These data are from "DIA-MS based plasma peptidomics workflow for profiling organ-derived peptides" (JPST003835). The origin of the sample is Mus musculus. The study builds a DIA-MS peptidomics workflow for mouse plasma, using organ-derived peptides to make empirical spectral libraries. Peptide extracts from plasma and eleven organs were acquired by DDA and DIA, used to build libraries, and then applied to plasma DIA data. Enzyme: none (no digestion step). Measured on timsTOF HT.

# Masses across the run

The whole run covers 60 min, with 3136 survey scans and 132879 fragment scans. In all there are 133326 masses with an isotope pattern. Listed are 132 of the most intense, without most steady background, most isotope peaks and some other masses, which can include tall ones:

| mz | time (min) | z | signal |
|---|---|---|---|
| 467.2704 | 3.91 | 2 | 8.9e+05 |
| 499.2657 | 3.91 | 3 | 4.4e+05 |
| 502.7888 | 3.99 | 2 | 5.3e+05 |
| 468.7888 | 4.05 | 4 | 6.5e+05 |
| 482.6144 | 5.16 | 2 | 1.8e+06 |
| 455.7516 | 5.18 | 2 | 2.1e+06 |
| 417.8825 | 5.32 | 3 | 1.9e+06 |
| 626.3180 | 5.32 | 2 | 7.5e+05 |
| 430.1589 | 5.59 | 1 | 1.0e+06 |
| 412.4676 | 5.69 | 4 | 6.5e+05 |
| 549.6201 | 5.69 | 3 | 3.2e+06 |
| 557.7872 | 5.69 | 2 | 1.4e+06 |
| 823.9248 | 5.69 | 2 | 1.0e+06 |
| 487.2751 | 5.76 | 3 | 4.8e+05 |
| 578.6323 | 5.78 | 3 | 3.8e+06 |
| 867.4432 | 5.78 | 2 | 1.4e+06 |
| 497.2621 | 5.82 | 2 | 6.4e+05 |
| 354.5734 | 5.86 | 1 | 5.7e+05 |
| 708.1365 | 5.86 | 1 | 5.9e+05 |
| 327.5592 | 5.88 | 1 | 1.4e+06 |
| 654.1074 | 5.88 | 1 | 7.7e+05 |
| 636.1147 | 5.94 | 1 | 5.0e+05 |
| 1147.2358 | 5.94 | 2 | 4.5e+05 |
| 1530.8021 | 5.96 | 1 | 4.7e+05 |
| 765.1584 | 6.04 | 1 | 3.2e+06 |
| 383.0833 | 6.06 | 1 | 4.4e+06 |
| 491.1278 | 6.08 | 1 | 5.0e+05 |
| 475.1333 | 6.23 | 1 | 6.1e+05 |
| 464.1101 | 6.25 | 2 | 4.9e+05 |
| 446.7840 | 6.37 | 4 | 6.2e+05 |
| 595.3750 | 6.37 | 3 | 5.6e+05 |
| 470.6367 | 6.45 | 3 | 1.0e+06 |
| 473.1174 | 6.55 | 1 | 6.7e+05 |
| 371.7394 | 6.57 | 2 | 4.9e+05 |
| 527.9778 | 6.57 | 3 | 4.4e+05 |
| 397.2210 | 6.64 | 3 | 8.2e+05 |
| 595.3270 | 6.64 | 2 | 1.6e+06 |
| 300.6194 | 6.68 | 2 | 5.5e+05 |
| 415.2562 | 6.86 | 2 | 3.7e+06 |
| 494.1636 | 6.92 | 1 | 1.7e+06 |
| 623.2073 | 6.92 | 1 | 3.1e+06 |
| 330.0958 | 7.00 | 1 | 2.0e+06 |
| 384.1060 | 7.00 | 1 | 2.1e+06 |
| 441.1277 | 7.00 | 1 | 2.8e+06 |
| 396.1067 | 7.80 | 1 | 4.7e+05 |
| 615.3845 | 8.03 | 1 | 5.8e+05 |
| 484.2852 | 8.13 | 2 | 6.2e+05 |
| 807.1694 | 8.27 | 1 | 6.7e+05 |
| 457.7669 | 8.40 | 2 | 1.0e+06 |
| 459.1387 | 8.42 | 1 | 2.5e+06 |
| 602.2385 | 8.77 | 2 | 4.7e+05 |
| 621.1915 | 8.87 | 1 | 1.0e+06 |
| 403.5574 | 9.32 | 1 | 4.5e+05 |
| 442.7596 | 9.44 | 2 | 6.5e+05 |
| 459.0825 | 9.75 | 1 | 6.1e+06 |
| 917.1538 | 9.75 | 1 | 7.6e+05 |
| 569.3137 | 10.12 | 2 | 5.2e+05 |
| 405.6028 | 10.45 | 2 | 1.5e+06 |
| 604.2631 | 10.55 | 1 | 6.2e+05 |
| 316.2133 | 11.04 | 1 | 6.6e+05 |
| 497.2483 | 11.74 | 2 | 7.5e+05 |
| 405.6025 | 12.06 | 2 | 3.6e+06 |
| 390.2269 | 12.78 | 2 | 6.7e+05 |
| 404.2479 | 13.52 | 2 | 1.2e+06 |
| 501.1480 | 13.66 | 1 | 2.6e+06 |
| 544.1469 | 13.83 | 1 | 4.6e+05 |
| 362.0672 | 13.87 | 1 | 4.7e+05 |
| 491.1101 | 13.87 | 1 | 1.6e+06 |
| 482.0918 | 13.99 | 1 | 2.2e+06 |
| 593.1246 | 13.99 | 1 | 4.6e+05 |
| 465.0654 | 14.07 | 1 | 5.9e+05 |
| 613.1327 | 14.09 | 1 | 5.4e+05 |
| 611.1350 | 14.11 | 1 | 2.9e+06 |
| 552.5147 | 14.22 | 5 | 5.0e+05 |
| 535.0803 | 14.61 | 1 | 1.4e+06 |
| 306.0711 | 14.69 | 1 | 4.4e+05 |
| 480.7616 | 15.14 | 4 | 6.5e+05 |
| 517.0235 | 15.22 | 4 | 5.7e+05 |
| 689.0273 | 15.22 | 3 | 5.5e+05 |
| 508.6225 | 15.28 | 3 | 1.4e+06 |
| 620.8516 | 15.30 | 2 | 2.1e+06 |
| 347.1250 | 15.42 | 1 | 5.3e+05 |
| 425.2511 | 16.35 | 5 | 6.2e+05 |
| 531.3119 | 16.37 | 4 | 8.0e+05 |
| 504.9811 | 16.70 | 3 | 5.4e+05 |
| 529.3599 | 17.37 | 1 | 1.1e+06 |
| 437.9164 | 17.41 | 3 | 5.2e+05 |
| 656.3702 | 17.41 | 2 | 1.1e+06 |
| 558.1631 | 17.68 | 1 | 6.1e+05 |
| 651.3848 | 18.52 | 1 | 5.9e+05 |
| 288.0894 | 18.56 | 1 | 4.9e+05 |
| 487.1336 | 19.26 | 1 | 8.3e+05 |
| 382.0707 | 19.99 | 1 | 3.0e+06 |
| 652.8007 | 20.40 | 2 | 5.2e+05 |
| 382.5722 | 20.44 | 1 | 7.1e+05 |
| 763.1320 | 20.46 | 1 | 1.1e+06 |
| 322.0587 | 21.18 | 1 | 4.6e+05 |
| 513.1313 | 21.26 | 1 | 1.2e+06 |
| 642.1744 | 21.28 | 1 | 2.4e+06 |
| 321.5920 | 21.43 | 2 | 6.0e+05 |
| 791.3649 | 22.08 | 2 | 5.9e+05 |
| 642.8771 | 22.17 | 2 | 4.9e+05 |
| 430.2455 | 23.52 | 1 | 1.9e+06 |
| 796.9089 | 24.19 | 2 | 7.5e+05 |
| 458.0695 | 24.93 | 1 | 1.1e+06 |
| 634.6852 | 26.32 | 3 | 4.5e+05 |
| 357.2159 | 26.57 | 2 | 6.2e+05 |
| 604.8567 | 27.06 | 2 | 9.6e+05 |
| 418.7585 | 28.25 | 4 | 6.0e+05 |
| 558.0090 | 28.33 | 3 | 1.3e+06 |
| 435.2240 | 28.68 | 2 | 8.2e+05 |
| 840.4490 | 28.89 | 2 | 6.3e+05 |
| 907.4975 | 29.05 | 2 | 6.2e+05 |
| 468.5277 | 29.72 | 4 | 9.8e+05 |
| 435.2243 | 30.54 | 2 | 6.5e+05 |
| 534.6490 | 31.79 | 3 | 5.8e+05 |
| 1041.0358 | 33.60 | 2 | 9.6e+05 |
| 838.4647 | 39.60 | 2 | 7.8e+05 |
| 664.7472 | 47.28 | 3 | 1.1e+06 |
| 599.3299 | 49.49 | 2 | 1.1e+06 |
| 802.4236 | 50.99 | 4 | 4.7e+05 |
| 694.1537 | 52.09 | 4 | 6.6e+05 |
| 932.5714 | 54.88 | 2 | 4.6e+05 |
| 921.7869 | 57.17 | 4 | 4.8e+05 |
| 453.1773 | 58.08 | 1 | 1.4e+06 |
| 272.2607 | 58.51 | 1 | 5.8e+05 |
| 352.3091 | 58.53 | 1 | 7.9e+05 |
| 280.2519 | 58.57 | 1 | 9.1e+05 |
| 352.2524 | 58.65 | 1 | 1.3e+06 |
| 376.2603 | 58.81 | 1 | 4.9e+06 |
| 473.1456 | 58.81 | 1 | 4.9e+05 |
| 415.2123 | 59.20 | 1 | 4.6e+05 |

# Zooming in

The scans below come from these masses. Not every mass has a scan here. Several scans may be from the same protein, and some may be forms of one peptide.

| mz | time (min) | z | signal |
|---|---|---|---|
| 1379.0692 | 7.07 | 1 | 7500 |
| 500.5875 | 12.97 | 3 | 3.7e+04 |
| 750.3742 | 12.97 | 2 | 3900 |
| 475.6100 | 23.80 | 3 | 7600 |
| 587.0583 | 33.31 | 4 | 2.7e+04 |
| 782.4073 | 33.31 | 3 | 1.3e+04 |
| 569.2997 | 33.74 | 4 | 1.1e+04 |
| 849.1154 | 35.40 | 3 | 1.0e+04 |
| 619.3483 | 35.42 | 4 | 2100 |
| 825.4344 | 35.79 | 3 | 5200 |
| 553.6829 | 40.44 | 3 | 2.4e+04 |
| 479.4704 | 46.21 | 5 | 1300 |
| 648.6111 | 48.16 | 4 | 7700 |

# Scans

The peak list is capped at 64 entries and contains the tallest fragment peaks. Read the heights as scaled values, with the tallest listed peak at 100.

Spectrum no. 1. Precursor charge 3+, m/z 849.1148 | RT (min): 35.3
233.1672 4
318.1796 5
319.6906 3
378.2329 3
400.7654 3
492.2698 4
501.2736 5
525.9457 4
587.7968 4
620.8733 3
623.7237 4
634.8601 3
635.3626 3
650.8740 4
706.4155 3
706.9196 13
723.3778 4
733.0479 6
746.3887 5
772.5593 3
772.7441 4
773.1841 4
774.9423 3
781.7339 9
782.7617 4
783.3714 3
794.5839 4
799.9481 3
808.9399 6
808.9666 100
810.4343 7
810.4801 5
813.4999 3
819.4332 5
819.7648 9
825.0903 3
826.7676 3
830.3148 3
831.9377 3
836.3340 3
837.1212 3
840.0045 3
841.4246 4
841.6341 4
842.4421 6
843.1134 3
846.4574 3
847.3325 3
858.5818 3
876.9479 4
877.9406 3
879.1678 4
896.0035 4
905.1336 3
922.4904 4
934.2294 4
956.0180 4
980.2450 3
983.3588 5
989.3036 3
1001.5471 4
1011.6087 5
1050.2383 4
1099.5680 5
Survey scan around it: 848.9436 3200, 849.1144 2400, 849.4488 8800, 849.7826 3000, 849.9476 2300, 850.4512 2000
Sequence: VTLASHHPADFTPAVHASLDKFLA, 0.45; or VTLASHHPADFTPAVHASLDKFIA, 0.45
These differ only by I and L, which have the same mass.
From: Hemoglobin subunit alpha (Hba, P01942) (or a close relative)
Interpreted peaks (best match):
233.1672 4 ?
318.1796 5 ?
319.6906 3 ?
378.2329 3 ?
400.7654 3 ?
492.2698 4 y9-H2O^2
501.2736 5 y9^2
525.9457 4 ?
587.7968 4 ?
620.8733 3 ?
623.7237 4 ?
634.8601 3 y12^2
635.3626 3 y12^2 isotope
650.8740 4 ?
706.4155 3 y6
706.9196 13 ?
723.3778 4 ?
733.0479 6 ?
746.3887 5 b7
772.5593 3 ?
772.7441 4 ?
773.1841 4 ?
774.9423 3 ?
781.7339 9 ?
782.7617 4 ?
783.3714 3 ?
794.5839 4 ?
799.9481 3 ?
808.9399 6 ?
808.9666 100 ?
810.4343 7 ?
810.4801 5 ?
813.4999 3 ?
819.4332 5 ?
819.7648 9 ?
825.0903 3 ?
826.7676 3 ?
830.3148 3 ?
831.9377 3 ?
836.3340 3 ?
837.1212 3 ?
840.0045 3 ?
841.4246 4 b16^2
841.6341 4 ?
842.4421 6 ?
843.1134 3 p-H2O^3
846.4574 3 y8-H2O
847.3325 3 ?
858.5818 3 ?
876.9479 4 b17^2
877.9406 3 ?
879.1678 4 ?
896.0035 4 ?
905.1336 3 ?
922.4904 4 ?
934.2294 4 ?
956.0180 4 ?
980.2450 3 ?
983.3588 5 ?
989.3036 3 ?
1001.5471 4 y9
1011.6087 5 ?
1050.2383 4 ?
1099.5680 5 ?

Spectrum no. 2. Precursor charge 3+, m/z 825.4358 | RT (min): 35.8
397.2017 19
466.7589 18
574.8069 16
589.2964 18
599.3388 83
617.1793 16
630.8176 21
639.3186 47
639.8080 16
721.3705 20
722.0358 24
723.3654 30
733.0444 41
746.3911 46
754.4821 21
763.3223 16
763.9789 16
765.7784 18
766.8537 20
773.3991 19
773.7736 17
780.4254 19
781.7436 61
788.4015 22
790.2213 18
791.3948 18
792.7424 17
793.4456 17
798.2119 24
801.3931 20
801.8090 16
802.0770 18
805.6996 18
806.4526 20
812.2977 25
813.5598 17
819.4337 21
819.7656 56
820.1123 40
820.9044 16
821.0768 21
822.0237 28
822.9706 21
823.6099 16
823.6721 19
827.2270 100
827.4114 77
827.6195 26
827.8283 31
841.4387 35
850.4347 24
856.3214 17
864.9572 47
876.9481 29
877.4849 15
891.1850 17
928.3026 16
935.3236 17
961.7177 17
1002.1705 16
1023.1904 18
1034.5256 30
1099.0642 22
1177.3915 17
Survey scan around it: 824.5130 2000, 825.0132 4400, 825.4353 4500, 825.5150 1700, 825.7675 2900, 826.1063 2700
Sequence: VTLASHHPADFTPAVHASLDKFL, 0.45; or VTLASHHPADFTPAVHASLDKFI, 0.45
These differ only by I and L, which have the same mass.
From: Hemoglobin subunit alpha (Hba, P01942) (or a close relative)
Interpreted peaks (best match):
397.2017 19 ?
466.7589 18 ?
574.8069 16 ?
589.2964 18 ?
599.3388 83 y11^2
617.1793 16 ?
630.8176 21 ?
639.3186 47 b12^2
639.8080 16 ?
721.3705 20 ?
722.0358 24 ?
723.3654 30 b14^2
733.0444 41 ?
746.3911 46 b7
754.4821 21 ?
763.3223 16 ?
763.9789 16 ?
765.7784 18 ?
766.8537 20 ?
773.3991 19 ?
773.7736 17 ?
780.4254 19 ?
781.7436 61 ?
788.4015 22 ?
790.2213 18 ?
791.3948 18 ?
792.7424 17 ?
793.4456 17 y7
798.2119 24 ?
801.3931 20 ?
801.8090 16 ?
802.0770 18 ?
805.6996 18 ?
806.4526 20 ?
812.2977 25 ?
813.5598 17 ?
819.4337 21 p-H2O^3
819.7656 56 p-NH3^3
820.1123 40 ?
820.9044 16 ?
821.0768 21 ?
822.0237 28 ?
822.9706 21 ?
823.6099 16 ?
823.6721 19 ?
827.2270 100 ?
827.4114 77 ?
827.6195 26 ?
827.8283 31 ?
841.4387 35 b16^2
850.4347 24 ?
856.3214 17 ?
864.9572 47 y16^2
876.9481 29 b17^2
877.4849 15 ?
891.1850 17 ?
928.3026 16 ?
935.3236 17 ?
961.7177 17 ?
1002.1705 16 ?
1023.1904 18 ?
1034.5256 30 b20^2
1099.0642 22 ?
1177.3915 17 ?

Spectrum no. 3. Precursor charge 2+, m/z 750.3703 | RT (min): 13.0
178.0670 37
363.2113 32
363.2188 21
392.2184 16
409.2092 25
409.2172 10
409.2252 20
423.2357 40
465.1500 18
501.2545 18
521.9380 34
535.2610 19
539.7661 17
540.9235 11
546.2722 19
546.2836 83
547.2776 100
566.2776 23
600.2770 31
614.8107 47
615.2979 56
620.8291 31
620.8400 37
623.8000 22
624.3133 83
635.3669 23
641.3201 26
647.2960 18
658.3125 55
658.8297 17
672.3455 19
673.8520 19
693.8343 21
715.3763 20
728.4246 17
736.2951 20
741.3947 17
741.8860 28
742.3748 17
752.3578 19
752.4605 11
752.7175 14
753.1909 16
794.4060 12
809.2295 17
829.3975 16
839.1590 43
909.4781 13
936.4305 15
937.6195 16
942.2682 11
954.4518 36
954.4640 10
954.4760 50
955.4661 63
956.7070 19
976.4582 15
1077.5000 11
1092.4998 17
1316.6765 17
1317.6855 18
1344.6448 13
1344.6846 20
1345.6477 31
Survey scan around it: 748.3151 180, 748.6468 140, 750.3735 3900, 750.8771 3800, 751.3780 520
Sequence: LASHHPADFTPAVH, 0.99
From: Hemoglobin subunit alpha (Hba, P01942) (or a close relative)
Interpreted peaks:
178.0670 37 ?
363.2113 32 ?
363.2188 21 ?
392.2184 16 ?
409.2092 25 ?
409.2172 10 b4
409.2252 20 ?
423.2357 40 y4
465.1500 18 ?
501.2545 18 ?
521.9380 34 ?
535.2610 19 ?
539.7661 17 ?
540.9235 11 ?
546.2722 19 y10^2
546.2836 83 b5
547.2776 100 ?
566.2776 23 ?
600.2770 31 ?
614.8107 47 ?
615.2979 56 ?
620.8291 31 ?
620.8400 37 ?
623.8000 22 ?
624.3133 83 ?
635.3669 23 ?
641.3201 26 ?
647.2960 18 ?
658.3125 55 y12^2
658.8297 17 ?
672.3455 19 ?
673.8520 19 ?
693.8343 21 y13^2
715.3763 20 ?
728.4246 17 ?
736.2951 20 ?
741.3947 17 ?
741.8860 28 ?
742.3748 17 ?
752.3578 19 ?
752.4605 11 ?
752.7175 14 ?
753.1909 16 ?
794.4060 12 ?
809.2295 17 ?
829.3975 16 b8
839.1590 43 ?
909.4781 13 ?
936.4305 15 ?
937.6195 16 ?
942.2682 11 ?
954.4518 36 ?
954.4640 10 y9
954.4760 50 ?
955.4661 63 ?
956.7070 19 ?
976.4582 15 b9
1077.5000 11 b10
1092.4998 17 ?
1316.6765 17 a13
1317.6855 18 a13 isotope
1344.6448 13 ?
1344.6846 20 b13
1345.6477 31 ?

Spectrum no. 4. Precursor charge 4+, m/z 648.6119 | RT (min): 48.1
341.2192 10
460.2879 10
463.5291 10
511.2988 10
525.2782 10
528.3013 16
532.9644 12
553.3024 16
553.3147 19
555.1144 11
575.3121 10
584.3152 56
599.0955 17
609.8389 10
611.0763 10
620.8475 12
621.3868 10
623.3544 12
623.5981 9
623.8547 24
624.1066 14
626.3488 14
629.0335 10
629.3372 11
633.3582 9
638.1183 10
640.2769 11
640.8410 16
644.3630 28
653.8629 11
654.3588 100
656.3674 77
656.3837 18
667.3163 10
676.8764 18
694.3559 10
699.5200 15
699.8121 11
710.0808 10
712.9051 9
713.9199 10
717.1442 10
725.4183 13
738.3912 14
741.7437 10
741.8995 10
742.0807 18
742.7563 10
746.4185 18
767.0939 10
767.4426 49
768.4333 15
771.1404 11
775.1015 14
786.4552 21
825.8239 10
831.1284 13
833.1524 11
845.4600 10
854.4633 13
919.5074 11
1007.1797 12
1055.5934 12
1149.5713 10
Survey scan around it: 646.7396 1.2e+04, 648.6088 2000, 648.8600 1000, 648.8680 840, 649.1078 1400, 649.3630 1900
Sequence: TPAVHASLDKFLASVSTVLTSKYR, 0.45; or TPAVHASLDKFIASVSTVLTSKYR, 0.45
These differ only by I and L, which have the same mass.
From: Hemoglobin subunit alpha (Hba, P01942) (or a close relative)
Interpreted peaks (best match):
341.2192 10 ?
460.2879 10 ?
463.5291 10 ?
511.2988 10 ?
525.2782 10 ?
528.3013 16 ?
532.9644 12 ?
553.3024 16 ?
553.3147 19 y4
555.1144 11 ?
575.3121 10 b11-H2O^2
584.3152 56 b11^2
599.0955 17 ?
609.8389 10 ?
611.0763 10 ?
620.8475 12 y11^2
621.3868 10 ?
623.3544 12 ?
623.5981 9 ?
623.8547 24 ?
624.1066 14 ?
626.3488 14 ?
629.0335 10 ?
629.3372 11 ?
633.3582 9 ?
638.1183 10 ?
640.2769 11 ?
640.8410 16 b12^2
644.3630 28 p-NH3^4
653.8629 11 ?
654.3588 100 y5
656.3674 77 y12^2
656.3837 18 ?
667.3163 10 ?
676.8764 18 ?
694.3559 10 ?
699.5200 15 ?
699.8121 11 ?
710.0808 10 ?
712.9051 9 y13^2
713.9199 10 ?
717.1442 10 ?
725.4183 13 ?
738.3912 14 ?
741.7437 10 y20^3
741.8995 10 ?
742.0807 18 y20^3 isotope
742.7563 10 ?
746.4185 18 ?
767.0939 10 ?
767.4426 49 y6
768.4333 15 ?
771.1404 11 ?
775.1015 14 ?
786.4552 21 y14^2
825.8239 10 ?
831.1284 13 ?
833.1524 11 ?
845.4600 10 ?
854.4633 13 b17-H2O^2
919.5074 11 ?
1007.1797 12 ?
1055.5934 12 ?
1149.5713 10 ?

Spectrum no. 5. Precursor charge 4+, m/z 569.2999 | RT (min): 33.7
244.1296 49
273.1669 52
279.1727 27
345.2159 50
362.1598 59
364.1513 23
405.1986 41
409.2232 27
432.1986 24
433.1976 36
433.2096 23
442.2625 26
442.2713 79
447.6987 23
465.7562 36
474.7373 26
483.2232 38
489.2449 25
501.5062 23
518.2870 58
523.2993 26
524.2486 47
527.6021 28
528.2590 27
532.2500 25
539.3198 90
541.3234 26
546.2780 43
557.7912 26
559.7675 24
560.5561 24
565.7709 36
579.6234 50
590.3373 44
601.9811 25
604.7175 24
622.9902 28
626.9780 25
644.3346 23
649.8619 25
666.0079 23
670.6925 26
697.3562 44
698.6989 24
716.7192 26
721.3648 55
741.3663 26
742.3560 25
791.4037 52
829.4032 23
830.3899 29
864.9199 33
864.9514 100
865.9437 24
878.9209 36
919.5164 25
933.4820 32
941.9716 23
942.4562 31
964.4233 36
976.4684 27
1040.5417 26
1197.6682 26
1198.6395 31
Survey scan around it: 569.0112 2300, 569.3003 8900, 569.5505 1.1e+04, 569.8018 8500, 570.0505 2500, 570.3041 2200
Sequence: LASHHPADFTPAVHASLDKFL, 0.45; or LASHHPADFTPAVHASLDKFI, 0.45
These differ only by I and L, which have the same mass.
From: Hemoglobin subunit alpha (Hba, P01942) (or a close relative)
Interpreted peaks (best match):
244.1296 49 ?
273.1669 52 ?
279.1727 27 y2
345.2159 50 ?
362.1598 59 internal-SHH
364.1513 23 internal-DFT
405.1986 41 ?
409.2232 27 b4
432.1986 24 ?
433.1976 36 internal-ASHH
433.2096 23 ?
442.2625 26 ?
442.2713 79 ?
447.6987 23 ?
465.7562 36 y8^2
474.7373 26 ?
483.2232 38 ?
489.2449 25 ?
501.5062 23 ?
518.2870 58 a5
523.2993 26 ?
524.2486 47 ?
527.6021 28 ?
528.2590 27 b5-H2O
532.2500 25 ?
539.3198 90 ?
541.3234 26 ?
546.2780 43 b5
557.7912 26 ?
559.7675 24 ?
560.5561 24 ?
565.7709 36 ?
579.6234 50 ?
590.3373 44 y11-H2O^2
601.9811 25 ?
604.7175 24 ?
622.9902 28 ?
626.9780 25 ?
644.3346 23 ?
649.8619 25 y12^2
666.0079 23 b19^3
670.6925 26 ?
697.3562 44 y19^3
698.6989 24 ?
716.7192 26 ?
721.3648 55 ?
741.3663 26 b14^2
742.3560 25 ?
791.4037 52 ?
829.4032 23 b8
830.3899 29 ?
864.9199 33 ?
864.9514 100 y16^2
865.9437 24 ?
878.9209 36 ?
919.5164 25 ?
933.4820 32 y17^2
941.9716 23 ?
942.4562 31 ?
964.4233 36 ?
976.4684 27 b9
1040.5417 26 ?
1197.6682 26 y11
1198.6395 31 ?

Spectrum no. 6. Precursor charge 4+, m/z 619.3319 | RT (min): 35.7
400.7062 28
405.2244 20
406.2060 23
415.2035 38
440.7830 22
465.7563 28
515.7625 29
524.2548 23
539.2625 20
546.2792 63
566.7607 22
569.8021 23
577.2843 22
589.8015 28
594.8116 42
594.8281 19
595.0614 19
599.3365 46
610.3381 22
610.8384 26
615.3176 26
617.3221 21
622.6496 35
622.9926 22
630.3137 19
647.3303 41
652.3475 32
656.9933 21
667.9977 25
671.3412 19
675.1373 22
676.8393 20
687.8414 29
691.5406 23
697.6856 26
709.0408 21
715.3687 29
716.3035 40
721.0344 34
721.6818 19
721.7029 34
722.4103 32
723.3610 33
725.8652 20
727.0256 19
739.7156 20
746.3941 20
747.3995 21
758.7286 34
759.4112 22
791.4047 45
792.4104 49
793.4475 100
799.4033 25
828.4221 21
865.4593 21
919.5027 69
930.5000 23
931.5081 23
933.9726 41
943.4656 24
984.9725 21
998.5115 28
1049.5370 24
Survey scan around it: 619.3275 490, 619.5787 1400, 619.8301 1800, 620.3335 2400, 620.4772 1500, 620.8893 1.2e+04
Sequence: VTLASHHPADFTPAVHASLDKFL, 0.50; or VTLASHHPADFTPAVHASLDKFI, 0.50
These differ only by I and L, which have the same mass.
From: Hemoglobin subunit alpha (Hba, P01942) (or a close relative)
Interpreted peaks (best match):
400.7062 28 ?
405.2244 20 internal-PAVH
406.2060 23 ?
415.2035 38 ?
440.7830 22 ?
465.7563 28 y8^2
515.7625 29 ?
524.2548 23 ?
539.2625 20 ?
546.2792 63 ?
566.7607 22 ?
569.8021 23 ?
577.2843 22 ?
589.8015 28 ?
594.8116 42 ?
594.8281 19 ?
595.0614 19 ?
599.3365 46 y11^2
610.3381 22 ?
610.8384 26 ?
615.3176 26 ?
617.3221 21 ?
622.6496 35 y17^3
622.9926 22 ?
630.3137 19 b12-H2O^2
647.3303 41 ?
652.3475 32 ?
656.9933 21 ?
667.9977 25 ?
671.3412 19 ?
675.1373 22 ?
676.8393 20 ?
687.8414 29 b13^2
691.5406 23 ?
697.6856 26 ?
709.0408 21 ?
715.3687 29 ?
716.3035 40 ?
721.0344 34 y20^3
721.6818 19 ?
721.7029 34 ?
722.4103 32 y6
723.3610 33 b14^2
725.8652 20 ?
727.0256 19 ?
739.7156 20 ?
746.3941 20 b7
747.3995 21 ?
758.7286 34 y21^3
759.4112 22 ?
791.4047 45 ?
792.4104 49 y22^3
793.4475 100 y7
799.4033 25 ?
828.4221 21 ?
865.4593 21 ?
919.5027 69 ?
930.5000 23 y8
931.5081 23 y8 isotope
933.9726 41 ?
943.4656 24 ?
984.9725 21 ?
998.5115 28 ?
1049.5370 24 ?

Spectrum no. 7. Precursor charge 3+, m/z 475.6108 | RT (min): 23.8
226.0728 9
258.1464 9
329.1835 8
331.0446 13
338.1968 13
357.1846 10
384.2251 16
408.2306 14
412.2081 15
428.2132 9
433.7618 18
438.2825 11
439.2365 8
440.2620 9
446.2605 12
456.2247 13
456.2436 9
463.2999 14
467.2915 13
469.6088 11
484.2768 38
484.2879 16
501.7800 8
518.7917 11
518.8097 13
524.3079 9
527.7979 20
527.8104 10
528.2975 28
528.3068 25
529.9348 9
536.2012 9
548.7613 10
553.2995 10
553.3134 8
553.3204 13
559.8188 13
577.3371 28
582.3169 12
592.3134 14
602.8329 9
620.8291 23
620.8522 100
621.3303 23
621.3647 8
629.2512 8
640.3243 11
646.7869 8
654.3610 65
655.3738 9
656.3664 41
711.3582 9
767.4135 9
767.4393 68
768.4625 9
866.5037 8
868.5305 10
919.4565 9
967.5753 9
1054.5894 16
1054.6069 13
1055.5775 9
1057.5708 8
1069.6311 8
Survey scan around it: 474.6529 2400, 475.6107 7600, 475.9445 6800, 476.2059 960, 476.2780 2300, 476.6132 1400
Sequence: LASVSTVLTSKYR, 0.50; or IASVSTVLTSKYR, 0.50
These differ only by I and L, which have the same mass.
From: Hemoglobin subunit alpha (Hba, P01942) (or a close relative)
Interpreted peaks (best match):
226.0728 9 ?
258.1464 9 internal-ASV
329.1835 8 ?
331.0446 13 ?
338.1968 13 ?
357.1846 10 ?
384.2251 16 y6^2
408.2306 14 ?
412.2081 15 ?
428.2132 9 ?
433.7618 18 y7^2
438.2825 11 ?
439.2365 8 ?
440.2620 9 ?
446.2605 12 ?
456.2247 13 ?
456.2436 9 ?
463.2999 14 ?
467.2915 13 ?
469.6088 11 p-H2O^3
484.2768 38 y8^2
484.2879 16 ?
501.7800 8 ?
518.7917 11 y9-H2O^2
518.8097 13 ?
524.3079 9 ?
527.7979 20 y9^2
527.8104 10 ?
528.2975 28 ?
528.3068 25 ?
529.9348 9 ?
536.2012 9 ?
548.7613 10 ?
553.2995 10 ?
553.3134 8 y4
553.3204 13 ?
559.8188 13 ?
577.3371 28 y10^2
582.3169 12 ?
592.3134 14 ?
602.8329 9 ?
620.8291 23 ?
620.8522 100 y11^2
621.3303 23 ?
621.3647 8 ?
629.2512 8 ?
640.3243 11 ?
646.7869 8 ?
654.3610 65 y5
655.3738 9 ?
656.3664 41 y12^2
711.3582 9 ?
767.4135 9 ?
767.4393 68 y6
768.4625 9 ?
866.5037 8 y7
868.5305 10 ?
919.4565 9 ?
967.5753 9 y8
1054.5894 16 y9
1054.6069 13 ?
1055.5775 9 ?
1057.5708 8 ?
1069.6311 8 b11-H2O

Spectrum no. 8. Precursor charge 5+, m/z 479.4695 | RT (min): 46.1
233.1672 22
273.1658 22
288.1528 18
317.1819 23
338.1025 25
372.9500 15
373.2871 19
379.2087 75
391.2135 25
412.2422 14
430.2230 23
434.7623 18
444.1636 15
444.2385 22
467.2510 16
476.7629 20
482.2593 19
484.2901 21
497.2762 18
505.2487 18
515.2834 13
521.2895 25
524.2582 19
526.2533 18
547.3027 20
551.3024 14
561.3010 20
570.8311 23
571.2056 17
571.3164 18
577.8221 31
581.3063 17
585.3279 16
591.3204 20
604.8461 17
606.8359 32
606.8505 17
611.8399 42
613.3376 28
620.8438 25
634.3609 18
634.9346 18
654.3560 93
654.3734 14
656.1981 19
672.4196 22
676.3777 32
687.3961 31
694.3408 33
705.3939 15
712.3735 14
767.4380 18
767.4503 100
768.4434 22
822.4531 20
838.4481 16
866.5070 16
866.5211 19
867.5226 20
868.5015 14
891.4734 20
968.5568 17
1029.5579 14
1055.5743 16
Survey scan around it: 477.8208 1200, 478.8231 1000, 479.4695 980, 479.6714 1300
Sequence: AVHASLDKFLASVSTVLTSKYR, 0.45; or AVHASLDKFIASVSTVLTSKYR, 0.45
These differ only by I and L, which have the same mass.
From: Hemoglobin subunit alpha (Hba, P01942) (or a close relative)
Interpreted peaks (best match):
233.1672 22 ?
273.1658 22 ?
288.1528 18 internal-VST
317.1819 23 internal-TSK
338.1025 25 ?
372.9500 15 ?
373.2871 19 ?
379.2087 75 b4
391.2135 25 ?
412.2422 14 ?
430.2230 23 ?
434.7623 18 ?
444.1636 15 ?
444.2385 22 ?
467.2510 16 ?
476.7629 20 ?
482.2593 19 ?
484.2901 21 y8^2
497.2762 18 ?
505.2487 18 ?
515.2834 13 ?
521.2895 25 ?
524.2582 19 ?
526.2533 18 ?
547.3027 20 ?
551.3024 14 ?
561.3010 20 ?
570.8311 23 ?
571.2056 17 ?
571.3164 18 ?
577.8221 31 ?
581.3063 17 ?
585.3279 16 ?
591.3204 20 ?
604.8461 17 ?
606.8359 32 ?
606.8505 17 ?
611.8399 42 b12-H2O^2
613.3376 28 ?
620.8438 25 b12^2
634.3609 18 ?
634.9346 18 ?
654.3560 93 y5
654.3734 14 ?
656.1981 19 ?
672.4196 22 ?
676.3777 32 ?
687.3961 31 ?
694.3408 33 b7
705.3939 15 ?
712.3735 14 ?
767.4380 18 y6
767.4503 100 ?
768.4434 22 ?
822.4531 20 b8
838.4481 16 ?
866.5070 16 y7
866.5211 19 ?
867.5226 20 ?
868.5015 14 ?
891.4734 20 ?
968.5568 17 ?
1029.5579 14 ?
1055.5743 16 ?

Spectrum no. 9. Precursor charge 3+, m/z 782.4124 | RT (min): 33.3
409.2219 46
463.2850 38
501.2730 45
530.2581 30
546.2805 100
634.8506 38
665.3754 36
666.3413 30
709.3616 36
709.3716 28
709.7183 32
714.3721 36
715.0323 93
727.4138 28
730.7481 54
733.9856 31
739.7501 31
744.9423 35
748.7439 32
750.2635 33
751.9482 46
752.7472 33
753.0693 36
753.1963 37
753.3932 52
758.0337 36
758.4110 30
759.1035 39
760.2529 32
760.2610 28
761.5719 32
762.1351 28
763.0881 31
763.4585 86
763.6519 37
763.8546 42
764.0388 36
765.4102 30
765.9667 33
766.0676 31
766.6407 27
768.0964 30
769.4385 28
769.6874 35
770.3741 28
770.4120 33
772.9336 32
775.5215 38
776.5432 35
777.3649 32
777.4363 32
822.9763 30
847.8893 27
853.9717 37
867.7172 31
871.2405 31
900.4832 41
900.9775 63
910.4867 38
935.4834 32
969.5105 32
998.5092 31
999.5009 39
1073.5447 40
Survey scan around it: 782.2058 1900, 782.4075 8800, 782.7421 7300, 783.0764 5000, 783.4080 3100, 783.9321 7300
Sequence: LASHHPADFTPAVHASLDKFLA, 0.45; or LASHHPADFTPAVHASLDKFIA, 0.45
These differ only by I and L, which have the same mass.
From: Hemoglobin subunit alpha (Hba, P01942) (or a close relative)
Interpreted peaks (best match):
409.2219 46 b4
463.2850 38 ?
501.2730 45 y9^2
530.2581 30 b10-H2O^2
546.2805 100 b5
634.8506 38 y12^2
665.3754 36 ?
666.3413 30 ?
709.3616 36 ?
709.3716 28 ?
709.7183 32 ?
714.3721 36 b7
715.0323 93 ?
727.4138 28 ?
730.7481 54 ?
733.9856 31 ?
739.7501 31 ?
744.9423 35 ?
748.7439 32 ?
750.2635 33 ?
751.9482 46 ?
752.7472 33 ?
753.0693 36 ?
753.1963 37 ?
753.3932 52 ?
758.0337 36 ?
758.4110 30 ?
759.1035 39 ?
760.2529 32 ?
760.2610 28 ?
761.5719 32 ?
762.1351 28 ?
763.0881 31 ?
763.4585 86 ?
763.6519 37 ?
763.8546 42 ?
764.0388 36 ?
765.4102 30 ?
765.9667 33 ?
766.0676 31 ?
766.6407 27 ?
768.0964 30 ?
769.4385 28 ?
769.6874 35 ?
770.3741 28 ?
770.4120 33 ?
772.9336 32 ?
775.5215 38 ?
776.5432 35 ?
777.3649 32 ?
777.4363 32 ?
822.9763 30 ?
847.8893 27 ?
853.9717 37 ?
867.7172 31 ?
871.2405 31 ?
900.4832 41 y17^2
900.9775 63 y17^2 isotope
910.4867 38 ?
935.4834 32 ?
969.5105 32 ?
998.5092 31 b19^2
999.5009 39 ?
1073.5447 40 ?

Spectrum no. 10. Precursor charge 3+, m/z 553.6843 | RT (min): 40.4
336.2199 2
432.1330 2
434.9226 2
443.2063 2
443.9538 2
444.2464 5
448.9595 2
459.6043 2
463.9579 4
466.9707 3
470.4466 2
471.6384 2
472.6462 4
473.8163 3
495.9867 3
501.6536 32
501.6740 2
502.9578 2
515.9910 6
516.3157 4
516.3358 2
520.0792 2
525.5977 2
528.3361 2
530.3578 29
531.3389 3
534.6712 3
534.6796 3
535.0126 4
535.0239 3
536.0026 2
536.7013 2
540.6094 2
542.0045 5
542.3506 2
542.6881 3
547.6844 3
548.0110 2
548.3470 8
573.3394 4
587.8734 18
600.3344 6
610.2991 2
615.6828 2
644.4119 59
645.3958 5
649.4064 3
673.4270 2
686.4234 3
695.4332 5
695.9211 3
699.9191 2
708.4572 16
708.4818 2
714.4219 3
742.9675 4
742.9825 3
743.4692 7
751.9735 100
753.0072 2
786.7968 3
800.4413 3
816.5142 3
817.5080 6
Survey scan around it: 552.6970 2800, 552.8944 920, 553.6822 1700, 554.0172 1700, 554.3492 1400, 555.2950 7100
Sequence: GVSKLDILYRRLLL, 0.99
From: Protein ABHD18 (Abhd18, Q8C1A9)
Interpreted peaks:
336.2199 2 ?
432.1330 2 ?
434.9226 2 ?
443.2063 2 ?
443.9538 2 ?
444.2464 5 internal-SKLD
448.9595 2 ?
459.6043 2 ?
463.9579 4 ?
466.9707 3 ?
470.4466 2 ?
471.6384 2 ?
472.6462 4 y11^3
473.8163 3 y7^2
495.9867 3 ?
501.6536 32 y12^3
501.6740 2 ?
502.9578 2 ?
515.9910 6 ?
516.3157 4 ?
516.3358 2 ?
520.0792 2 ?
525.5977 2 ?
528.3361 2 ?
530.3578 29 y8^2
531.3389 3 ?
534.6712 3 ?
534.6796 3 y13^3
535.0126 4 y13^3 isotope
535.0239 3 ?
536.0026 2 ?
536.7013 2 ?
540.6094 2 ?
542.0045 5 ?
542.3506 2 ?
542.6881 3 ?
547.6844 3 p-H2O^3
548.0110 2 p-NH3^3
548.3470 8 ?
573.3394 4 b10^2
587.8734 18 y9^2
600.3344 6 b6
610.2991 2 ?
615.6828 2 ?
644.4119 59 y10^2
645.3958 5 ?
649.4064 3 ?
673.4270 2 ?
686.4234 3 ?
695.4332 5 ?
695.9211 3 ?
699.9191 2 ?
708.4572 16 y11^2
708.4818 2 ?
714.4219 3 ?
742.9675 4 y12-H2O^2
742.9825 3 ?
743.4692 7 y12-NH3^2
751.9735 100 y12^2
753.0072 2 ?
786.7968 3 ?
800.4413 3 ?
816.5142 3 y6-NH3
817.5080 6 ?

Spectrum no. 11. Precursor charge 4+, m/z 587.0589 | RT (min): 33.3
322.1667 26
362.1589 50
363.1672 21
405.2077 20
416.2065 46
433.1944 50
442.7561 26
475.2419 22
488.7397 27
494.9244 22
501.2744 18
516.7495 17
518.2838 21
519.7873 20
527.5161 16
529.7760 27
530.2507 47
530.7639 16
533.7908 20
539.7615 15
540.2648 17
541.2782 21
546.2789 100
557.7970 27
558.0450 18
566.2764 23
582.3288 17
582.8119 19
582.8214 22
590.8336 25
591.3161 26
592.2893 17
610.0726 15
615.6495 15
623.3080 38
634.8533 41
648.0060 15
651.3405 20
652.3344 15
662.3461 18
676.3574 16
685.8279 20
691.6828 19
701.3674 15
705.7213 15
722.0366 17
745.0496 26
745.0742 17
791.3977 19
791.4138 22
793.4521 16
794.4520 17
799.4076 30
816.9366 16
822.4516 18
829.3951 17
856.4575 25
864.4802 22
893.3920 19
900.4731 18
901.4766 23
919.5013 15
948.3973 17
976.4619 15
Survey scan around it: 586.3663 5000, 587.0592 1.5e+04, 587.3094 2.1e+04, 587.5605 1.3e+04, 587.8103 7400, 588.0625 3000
Sequence: LASHHPADFTPAVHASLDKFLA, 0.45; or LASHHPADFTPAVHASLDKFIA, 0.45
These differ only by I and L, which have the same mass.
From: Hemoglobin subunit alpha (Hba, P01942) (or a close relative)
Interpreted peaks (best match):
322.1667 26 b6^2
362.1589 50 internal-SHH
363.1672 21 ?
405.2077 20 ?
416.2065 46 ?
433.1944 50 internal-ASHH
442.7561 26 ?
475.2419 22 ?
488.7397 27 b9^2
494.9244 22 ?
501.2744 18 y9^2
516.7495 17 ?
518.2838 21 a5
519.7873 20 ?
527.5161 16 ?
529.7760 27 ?
530.2507 47 b10-H2O^2
530.7639 16 ?
533.7908 20 ?
539.7615 15 ?
540.2648 17 ?
541.2782 21 ?
546.2789 100 b5
557.7970 27 ?
558.0450 18 ?
566.2764 23 ?
582.3288 17 ?
582.8119 19 ?
582.8214 22 ?
590.8336 25 ?
591.3161 26 ?
592.2893 17 ?
610.0726 15 ?
615.6495 15 ?
623.3080 38 b12^2
634.8533 41 y12^2
648.0060 15 ?
651.3405 20 ?
652.3344 15 ?
662.3461 18 ?
676.3574 16 ?
685.8279 20 ?
691.6828 19 ?
701.3674 15 ?
705.7213 15 ?
722.0366 17 ?
745.0496 26 ?
745.0742 17 ?
791.3977 19 ?
791.4138 22 ?
793.4521 16 y7
794.4520 17 ?
799.4076 30 ?
816.9366 16 ?
822.4516 18 ?
829.3951 17 b8
856.4575 25 ?
864.4802 22 y8
893.3920 19 ?
900.4731 18 y17^2
901.4766 23 ?
919.5013 15 ?
948.3973 17 ?
976.4619 15 b9

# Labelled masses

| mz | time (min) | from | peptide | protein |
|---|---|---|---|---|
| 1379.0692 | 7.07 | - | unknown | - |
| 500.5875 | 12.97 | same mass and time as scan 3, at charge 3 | LASHHPADFTPAVH | Hba (or a close relative) |
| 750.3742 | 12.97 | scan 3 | LASHHPADFTPAVH | Hba (or a close relative) |
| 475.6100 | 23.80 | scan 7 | LASVSTVLTSKYR (I or L uncertain) | Hba (or a close relative) |
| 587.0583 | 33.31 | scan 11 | LASHHPADFTPAVHASLDKFLA (I or L uncertain) | Hba (or a close relative) |
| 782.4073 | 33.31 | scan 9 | LASHHPADFTPAVHASLDKFLA (I or L uncertain) | Hba (or a close relative) |
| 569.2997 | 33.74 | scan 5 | LASHHPADFTPAVHASLDKFL (I or L uncertain) | Hba (or a close relative) |
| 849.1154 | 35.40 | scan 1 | VTLASHHPADFTPAVHASLDKFLA (I or L uncertain) | Hba (or a close relative) |
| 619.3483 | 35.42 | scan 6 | VTLASHHPADFTPAVHASLDKFL (I or L uncertain) | Hba (or a close relative) |
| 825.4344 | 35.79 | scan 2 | VTLASHHPADFTPAVHASLDKFL (I or L uncertain) | Hba (or a close relative) |
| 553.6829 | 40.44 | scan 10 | GVSKLDILYRRLLL | Abhd18 |
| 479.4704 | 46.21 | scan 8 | AVHASLDKFLASVSTVLTSKYR (I or L uncertain) | Hba (or a close relative) |
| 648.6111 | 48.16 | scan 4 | TPAVHASLDKFLASVSTVLTSKYR (I or L uncertain) | Hba (or a close relative) |

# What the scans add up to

- Scans 1, 2, 3, 4, 5, 6, 7, 8, 9 and 11: 8 peptides of Hemoglobin subunit alpha (Hba, P01942). These scans cover residues 108-142 of its 142 residues.